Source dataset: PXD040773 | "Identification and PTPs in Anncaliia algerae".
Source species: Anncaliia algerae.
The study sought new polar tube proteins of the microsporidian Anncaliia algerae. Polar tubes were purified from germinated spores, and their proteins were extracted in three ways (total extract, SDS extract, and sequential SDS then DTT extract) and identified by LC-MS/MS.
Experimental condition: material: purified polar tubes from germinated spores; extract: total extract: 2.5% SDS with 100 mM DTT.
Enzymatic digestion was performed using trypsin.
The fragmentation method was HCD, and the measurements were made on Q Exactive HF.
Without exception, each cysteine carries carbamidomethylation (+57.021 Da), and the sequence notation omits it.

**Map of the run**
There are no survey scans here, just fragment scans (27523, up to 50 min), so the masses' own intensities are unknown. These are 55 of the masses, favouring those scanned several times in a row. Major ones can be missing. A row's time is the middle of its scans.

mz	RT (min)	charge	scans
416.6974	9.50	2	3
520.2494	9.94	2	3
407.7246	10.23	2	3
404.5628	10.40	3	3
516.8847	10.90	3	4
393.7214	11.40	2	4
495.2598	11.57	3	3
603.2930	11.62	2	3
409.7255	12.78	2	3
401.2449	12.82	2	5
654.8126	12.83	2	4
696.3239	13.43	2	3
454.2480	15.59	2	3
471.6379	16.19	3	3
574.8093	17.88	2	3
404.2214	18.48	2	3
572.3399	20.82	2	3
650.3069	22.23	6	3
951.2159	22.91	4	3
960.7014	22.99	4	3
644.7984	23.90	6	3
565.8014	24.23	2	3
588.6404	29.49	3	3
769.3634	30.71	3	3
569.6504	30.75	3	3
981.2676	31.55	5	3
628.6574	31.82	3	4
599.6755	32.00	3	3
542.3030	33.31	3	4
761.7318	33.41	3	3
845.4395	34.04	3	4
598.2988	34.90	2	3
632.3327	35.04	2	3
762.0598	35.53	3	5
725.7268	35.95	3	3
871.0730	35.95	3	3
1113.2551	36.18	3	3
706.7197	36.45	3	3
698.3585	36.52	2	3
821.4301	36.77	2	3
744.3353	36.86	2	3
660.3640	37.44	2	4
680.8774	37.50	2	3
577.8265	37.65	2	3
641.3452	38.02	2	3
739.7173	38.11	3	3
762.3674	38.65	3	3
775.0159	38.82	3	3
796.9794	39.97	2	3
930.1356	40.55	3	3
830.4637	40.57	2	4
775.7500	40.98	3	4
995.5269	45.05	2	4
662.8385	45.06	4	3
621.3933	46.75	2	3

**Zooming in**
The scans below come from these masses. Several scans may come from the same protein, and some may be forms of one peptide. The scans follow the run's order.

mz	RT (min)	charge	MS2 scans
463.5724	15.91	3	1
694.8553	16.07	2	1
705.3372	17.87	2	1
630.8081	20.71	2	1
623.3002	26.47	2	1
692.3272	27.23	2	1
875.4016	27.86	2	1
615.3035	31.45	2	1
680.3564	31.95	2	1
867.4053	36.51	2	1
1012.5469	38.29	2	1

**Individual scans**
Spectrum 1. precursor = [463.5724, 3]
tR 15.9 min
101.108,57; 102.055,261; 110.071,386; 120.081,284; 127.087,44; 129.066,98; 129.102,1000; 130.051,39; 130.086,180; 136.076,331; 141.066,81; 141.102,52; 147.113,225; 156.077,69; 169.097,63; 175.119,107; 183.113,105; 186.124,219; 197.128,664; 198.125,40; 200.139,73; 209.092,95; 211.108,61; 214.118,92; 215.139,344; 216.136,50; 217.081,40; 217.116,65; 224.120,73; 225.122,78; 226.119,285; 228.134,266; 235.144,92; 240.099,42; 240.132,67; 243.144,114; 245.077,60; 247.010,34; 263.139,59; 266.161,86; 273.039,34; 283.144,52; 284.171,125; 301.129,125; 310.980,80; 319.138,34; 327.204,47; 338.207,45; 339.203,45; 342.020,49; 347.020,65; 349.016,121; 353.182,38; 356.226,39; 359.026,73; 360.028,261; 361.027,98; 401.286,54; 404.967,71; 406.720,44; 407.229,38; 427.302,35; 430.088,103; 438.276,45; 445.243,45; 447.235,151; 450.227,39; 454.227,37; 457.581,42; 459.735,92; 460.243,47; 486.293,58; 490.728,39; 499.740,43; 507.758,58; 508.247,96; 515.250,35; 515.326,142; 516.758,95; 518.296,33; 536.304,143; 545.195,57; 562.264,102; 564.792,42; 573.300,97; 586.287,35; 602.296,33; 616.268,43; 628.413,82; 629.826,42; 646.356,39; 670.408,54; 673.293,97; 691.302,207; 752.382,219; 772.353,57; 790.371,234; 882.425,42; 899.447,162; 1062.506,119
Assigned peaks: y1 +K (147.113), y5 (536.304), y7 +SE (752.382), y8 +F (899.447), y8++ (450.227), y9 +Y (1062.506), b2 +IN (228.134), b3 +V (327.204), y1-H2O (129.102), y1-NH3 (130.086), y4-H2O++ (216.136), y5-H2O (518.296), y8-NH3 (882.425), b2-NH3 (211.108), a2 (200.139), imm(K) (101.108), imm(E) (102.055), imm(F) (120.081), imm(Y) (136.076)
Proposed sequence: INVYFSESSSKK
Reliability: very strong, 99%
From: Tubulin beta chain (H312_01776, A0A059F0J8)

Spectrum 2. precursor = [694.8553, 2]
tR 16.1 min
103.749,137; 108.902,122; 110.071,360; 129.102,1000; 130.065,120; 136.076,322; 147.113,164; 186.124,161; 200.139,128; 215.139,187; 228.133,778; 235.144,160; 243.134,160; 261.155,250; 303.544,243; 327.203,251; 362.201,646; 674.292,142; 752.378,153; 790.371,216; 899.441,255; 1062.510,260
Same neutral mass as scan 1, in a different charge state and at about the same time. The peaks in common include scan 1's b2, b3, y1, y7, y8 and y9.
Assigned peaks: y1 +K (147.113), y7 (752.378), y8 +F (899.441), y9 +Y (1062.510), b2 +IN (228.133), b3 +V (327.203), y1-H2O (129.102), a2 (200.139), imm(Y) (136.076)
Proposed sequence: INVYFSESSSKK
Reliability: strong, 90%
From: Tubulin beta chain (H312_01776, A0A059F0J8)

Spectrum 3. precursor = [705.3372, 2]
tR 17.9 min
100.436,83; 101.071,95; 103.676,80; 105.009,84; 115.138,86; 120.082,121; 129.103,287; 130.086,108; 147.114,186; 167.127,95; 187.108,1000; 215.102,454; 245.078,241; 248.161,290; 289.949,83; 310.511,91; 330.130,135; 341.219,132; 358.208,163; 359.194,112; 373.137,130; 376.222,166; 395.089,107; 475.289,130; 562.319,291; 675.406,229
Assigned peaks: y1 +K (147.114), y2 +T (248.161), y3 +Q (376.222), y4 +V (475.289), y5 +S (562.319), y6 +L (675.406), b2 +DV (215.102), b3 +D (330.130), y1-H2O (129.103), y1-NH3 (130.086), y3-H2O (358.208), y3-NH3 (359.194), a2 (187.108), DE internal (245.078), DEQ internal (373.137), imm(Q) (101.071)
Proposed sequence: DVDEQM(+15.99)LSVQTK with an M+1 precursor
Reliability: very strong, 99%
From: Tubulin beta chain (H312_01776, A0A059F0J8)

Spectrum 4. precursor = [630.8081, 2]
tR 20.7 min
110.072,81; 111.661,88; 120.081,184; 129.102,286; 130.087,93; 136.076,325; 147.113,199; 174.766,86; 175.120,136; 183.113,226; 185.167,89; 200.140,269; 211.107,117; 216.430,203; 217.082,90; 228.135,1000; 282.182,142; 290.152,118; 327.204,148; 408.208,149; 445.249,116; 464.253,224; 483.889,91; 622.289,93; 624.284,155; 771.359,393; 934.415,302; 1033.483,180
Compared with scan 1, this peptide measures about 128.09 Da lighter. Recurring here: scan 1's b2, b3 and y1. Moved by the same mass: scan 1's y5 to 408.208 (y4 here), y7 to 624.284 (y6 here), y8 to 771.359 (y7 here), y9 to 934.415 (y8 here).
Assigned peaks: y1 +K (147.113), y4 +SSS (408.208), y6 +SE (624.284), y7 +F (771.359), y8 +Y (934.415), y9 +V (1033.483), b2 +IN (228.135), b3 +V (327.204), y1-H2O (129.102), y1-NH3 (130.087), b2-NH3 (211.107), a2 (200.140), precursor-NH3++ (622.289), SE internal (217.082), imm(F) (120.081), imm(Y) (136.076)
Proposed sequence: INVYFSESSSK
Reliability: very strong, 99%
From: Tubulin beta chain (H312_01776, A0A059F0J8)

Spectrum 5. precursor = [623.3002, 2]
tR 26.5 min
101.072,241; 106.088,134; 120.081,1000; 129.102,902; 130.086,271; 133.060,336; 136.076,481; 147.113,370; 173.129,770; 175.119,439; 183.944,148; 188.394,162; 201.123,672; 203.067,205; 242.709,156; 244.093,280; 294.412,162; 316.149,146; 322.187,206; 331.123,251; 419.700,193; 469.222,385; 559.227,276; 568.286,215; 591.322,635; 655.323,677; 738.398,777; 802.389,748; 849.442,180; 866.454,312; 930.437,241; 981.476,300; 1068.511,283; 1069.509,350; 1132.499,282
Assigned peaks: y1 +R (175.119), y2 +F (322.187), y3 +M(+15.99) (469.222), y4 +V (568.286), y5 +S (655.323), y6 +F (802.389), y7 +Q (930.437), y9 +SD (1132.499), b2 +IS (201.123), b3 +D (316.149), y5-CH4SO (591.322), y7-CH4SO (866.454), y8-CH4SO (981.476), y9-CH4SO (1068.511), a2 (173.129), SD internal (203.067), DQ internal (244.093), SDQ internal (331.123), imm(Q) (101.072), imm(F) (120.081), y9-CH4SO isotope (1069.509)
Proposed sequence: ISDQFSVM(+15.99)FR
Reliability: very strong, 99%
From: Tubulin beta chain (H312_01776, A0A059F0J8)

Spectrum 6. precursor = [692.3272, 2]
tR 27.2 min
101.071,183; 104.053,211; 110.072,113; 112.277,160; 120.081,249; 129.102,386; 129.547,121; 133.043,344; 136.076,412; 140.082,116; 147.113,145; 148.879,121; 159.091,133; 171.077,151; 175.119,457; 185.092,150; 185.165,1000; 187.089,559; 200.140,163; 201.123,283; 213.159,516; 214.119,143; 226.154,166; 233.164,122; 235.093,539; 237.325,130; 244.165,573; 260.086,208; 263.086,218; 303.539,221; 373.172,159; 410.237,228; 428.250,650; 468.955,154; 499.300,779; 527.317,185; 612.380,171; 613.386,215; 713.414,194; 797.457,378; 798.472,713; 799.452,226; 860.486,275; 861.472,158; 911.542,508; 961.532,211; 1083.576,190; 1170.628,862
Assigned peaks: y1 +K (147.113), y2 +P (244.165), y4 +PS (428.250), y5 +V (527.317), y7 +SV (713.414), y8 +F (860.486), y9 +T (961.532), b2 +MM (263.086), y1-H2O (129.102), y2-H2O (226.154), y4-H2O (410.237), a2 (235.093), imm(M) (104.053), imm(F) (120.081), imm(C(cam)) (133.043)
Proposed sequence: MMCTFSVVPSPK
Reliability: very strong, 99%
From: Tubulin beta chain (H312_01776, A0A059F0J8)

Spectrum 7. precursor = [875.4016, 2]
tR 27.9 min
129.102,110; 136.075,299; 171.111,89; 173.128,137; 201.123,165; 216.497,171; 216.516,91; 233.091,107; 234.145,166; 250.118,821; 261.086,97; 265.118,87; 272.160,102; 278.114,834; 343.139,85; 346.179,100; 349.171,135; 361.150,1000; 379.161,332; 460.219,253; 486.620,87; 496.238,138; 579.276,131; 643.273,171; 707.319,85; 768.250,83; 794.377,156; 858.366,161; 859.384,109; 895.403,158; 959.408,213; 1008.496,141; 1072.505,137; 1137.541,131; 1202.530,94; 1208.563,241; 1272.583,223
Assigned peaks: y2 +SK (234.145), y3 +D (349.171), y4 +F (496.238), y5 +M(+15.99) (643.273), y7 +SQ (858.366), y8 +T (959.408), y9 +L (1072.505), y11 +AE (1272.583), b2 +NY (278.114), b3 +T (379.161), y1-H2O (129.102), y5-CH4SO (579.276), y9-CH4SO (1008.496), y10-CH4SO (1137.541), b2-NH3 (261.086), b3-H2O (361.150), b4-H2O (460.219), a2 (250.118), TV-CO internal (173.128), TV internal (201.123), YT internal (265.118), TVA internal (272.160), imm(Y) (136.075)
Proposed sequence: NYTVAELTSQM(+15.99)FDSK
Reliability: very strong, 99%
From: Tubulin beta chain (H312_01776, A0A059F0J8)

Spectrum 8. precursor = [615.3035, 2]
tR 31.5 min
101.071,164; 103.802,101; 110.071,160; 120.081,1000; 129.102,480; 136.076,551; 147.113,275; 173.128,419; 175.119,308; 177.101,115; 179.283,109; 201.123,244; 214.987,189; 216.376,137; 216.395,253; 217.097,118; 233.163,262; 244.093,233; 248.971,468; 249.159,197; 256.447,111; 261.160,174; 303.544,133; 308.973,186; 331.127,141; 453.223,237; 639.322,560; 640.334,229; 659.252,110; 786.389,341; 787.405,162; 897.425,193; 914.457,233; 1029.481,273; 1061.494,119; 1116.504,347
Against scan 5, the neutral mass is about 15.99 Da lighter. Recurring here: scan 5's b2 and y1. Shifted by that mass: scan 5's y3 to 453.223, y5 to 639.322, y6 to 786.389, y7 to 914.457, y9 to 1116.504.
Assigned peaks: y1 +R (175.119), y3 +MF (453.223), y5 +SV (639.322), y6 +F (786.389), y7 +Q (914.457), y8 +D (1029.481), y9 +S (1116.504), b2 +IS (201.123), y7-NH3 (897.425), a2 (173.128), DQ internal (244.093), imm(Q) (101.071), imm(F) (120.081)
Proposed sequence: ISDQFSVMFR
Reliability: very strong, 99%
From: Tubulin beta chain (H312_01776, A0A059F0J8)

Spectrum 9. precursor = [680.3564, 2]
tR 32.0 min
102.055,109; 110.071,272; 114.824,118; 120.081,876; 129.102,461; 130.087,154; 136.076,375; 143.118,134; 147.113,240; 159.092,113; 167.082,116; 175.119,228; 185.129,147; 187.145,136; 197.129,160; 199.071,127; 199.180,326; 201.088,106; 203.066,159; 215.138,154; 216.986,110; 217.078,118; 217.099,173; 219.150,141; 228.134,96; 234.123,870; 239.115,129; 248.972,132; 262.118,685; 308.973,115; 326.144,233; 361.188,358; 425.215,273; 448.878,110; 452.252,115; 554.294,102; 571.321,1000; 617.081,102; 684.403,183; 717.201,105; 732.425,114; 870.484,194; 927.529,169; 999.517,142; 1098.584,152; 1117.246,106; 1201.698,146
Assigned peaks: y1 +K (147.113), y5 (571.321), y6 +I (684.403), y7 +W (870.484), y8 +E (999.517), y9 +V (1098.584), b2 +NF (262.118), b3 +V (361.188), y1-H2O (129.102), y1-NH3 (130.087), y5-NH3 (554.294), a2 (234.123), PNN internal (326.144), PNNV internal (425.215), imm(E) (102.055), imm(F) (120.081), imm(W) (159.092)
Proposed sequence: NFVEWIPNNVK
Reliability: very strong, 99%
From: Tubulin beta chain (H312_01776, A0A059F0J8)

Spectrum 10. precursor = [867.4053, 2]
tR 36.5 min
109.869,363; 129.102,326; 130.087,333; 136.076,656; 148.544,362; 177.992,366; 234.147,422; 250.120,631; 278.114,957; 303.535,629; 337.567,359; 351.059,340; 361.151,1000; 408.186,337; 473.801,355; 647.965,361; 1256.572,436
Against scan 7, this peptide measures about 15.99 Da lighter. Shared peaks include scan 7's b2 and y2. Moved by the same mass: scan 7's y11 to 1256.572.
Assigned peaks: y2 +SK (234.147), y11 (1256.572), b2 +NY (278.114), y1-H2O (129.102), y1-NH3 (130.087), b3-H2O (361.151), a2 (250.120), imm(Y) (136.076)
Proposed sequence: NYTVAELTSQMFDSK
Reliability: weak, 60%
From: Tubulin beta chain (H312_01776, A0A059F0J8), if the peptide is right

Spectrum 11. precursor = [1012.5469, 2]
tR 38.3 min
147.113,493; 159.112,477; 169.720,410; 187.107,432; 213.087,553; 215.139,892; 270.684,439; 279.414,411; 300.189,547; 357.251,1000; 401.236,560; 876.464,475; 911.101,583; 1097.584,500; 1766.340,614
Assigned peaks: y1 +K (147.113), y3 +PI (357.251), b2 +SV (187.107), b3 +I (300.189), b4 +T (401.236), a2 (159.112), PD internal (213.087), IT internal (215.139)
Proposed sequence: SVITPDSNIDLNELGVPIK
Reliability: strong, 90%
From: DNA-directed RNA polymerase subunit (H312_02030, A0A059EZZ3)

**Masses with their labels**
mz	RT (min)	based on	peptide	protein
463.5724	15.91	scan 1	INVYFSESSSKK	Tubulin beta chain (A0A059F0J8)
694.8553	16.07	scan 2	INVYFSESSSKK	Tubulin beta chain (A0A059F0J8)
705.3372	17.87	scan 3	DVDEQM(+15.99)LSVQTK with an M+1 precursor	Tubulin beta chain (A0A059F0J8)
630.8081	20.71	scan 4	INVYFSESSSK	Tubulin beta chain (A0A059F0J8)
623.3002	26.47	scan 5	ISDQFSVM(+15.99)FR	Tubulin beta chain (A0A059F0J8)
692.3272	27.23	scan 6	MMCTFSVVPSPK	Tubulin beta chain (A0A059F0J8)
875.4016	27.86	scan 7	NYTVAELTSQM(+15.99)FDSK	Tubulin beta chain (A0A059F0J8)
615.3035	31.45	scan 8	ISDQFSVMFR	Tubulin beta chain (A0A059F0J8)
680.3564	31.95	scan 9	NFVEWIPNNVK	Tubulin beta chain (A0A059F0J8)
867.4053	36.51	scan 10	NYTVAELTSQMFDSK (uncertain)	Tubulin beta chain (A0A059F0J8), if the peptide is right
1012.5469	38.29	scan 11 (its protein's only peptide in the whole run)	SVITPDSNIDLNELGVPIK	DNA-directed RNA polymerase subunit (A0A059EZZ3) (rests on one peptide)

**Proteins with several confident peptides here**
- Scans 1, 2, 3, 4, 5, 6, 7, 8 and 9: 7 peptides of Tubulin beta chain (H312_01776, A0A059F0J8). These scans cover residues 47-58, 163-174, 283-297, 325-336, 340-350 and 381-390 of its 439 residues. Scan 10 may belong here too.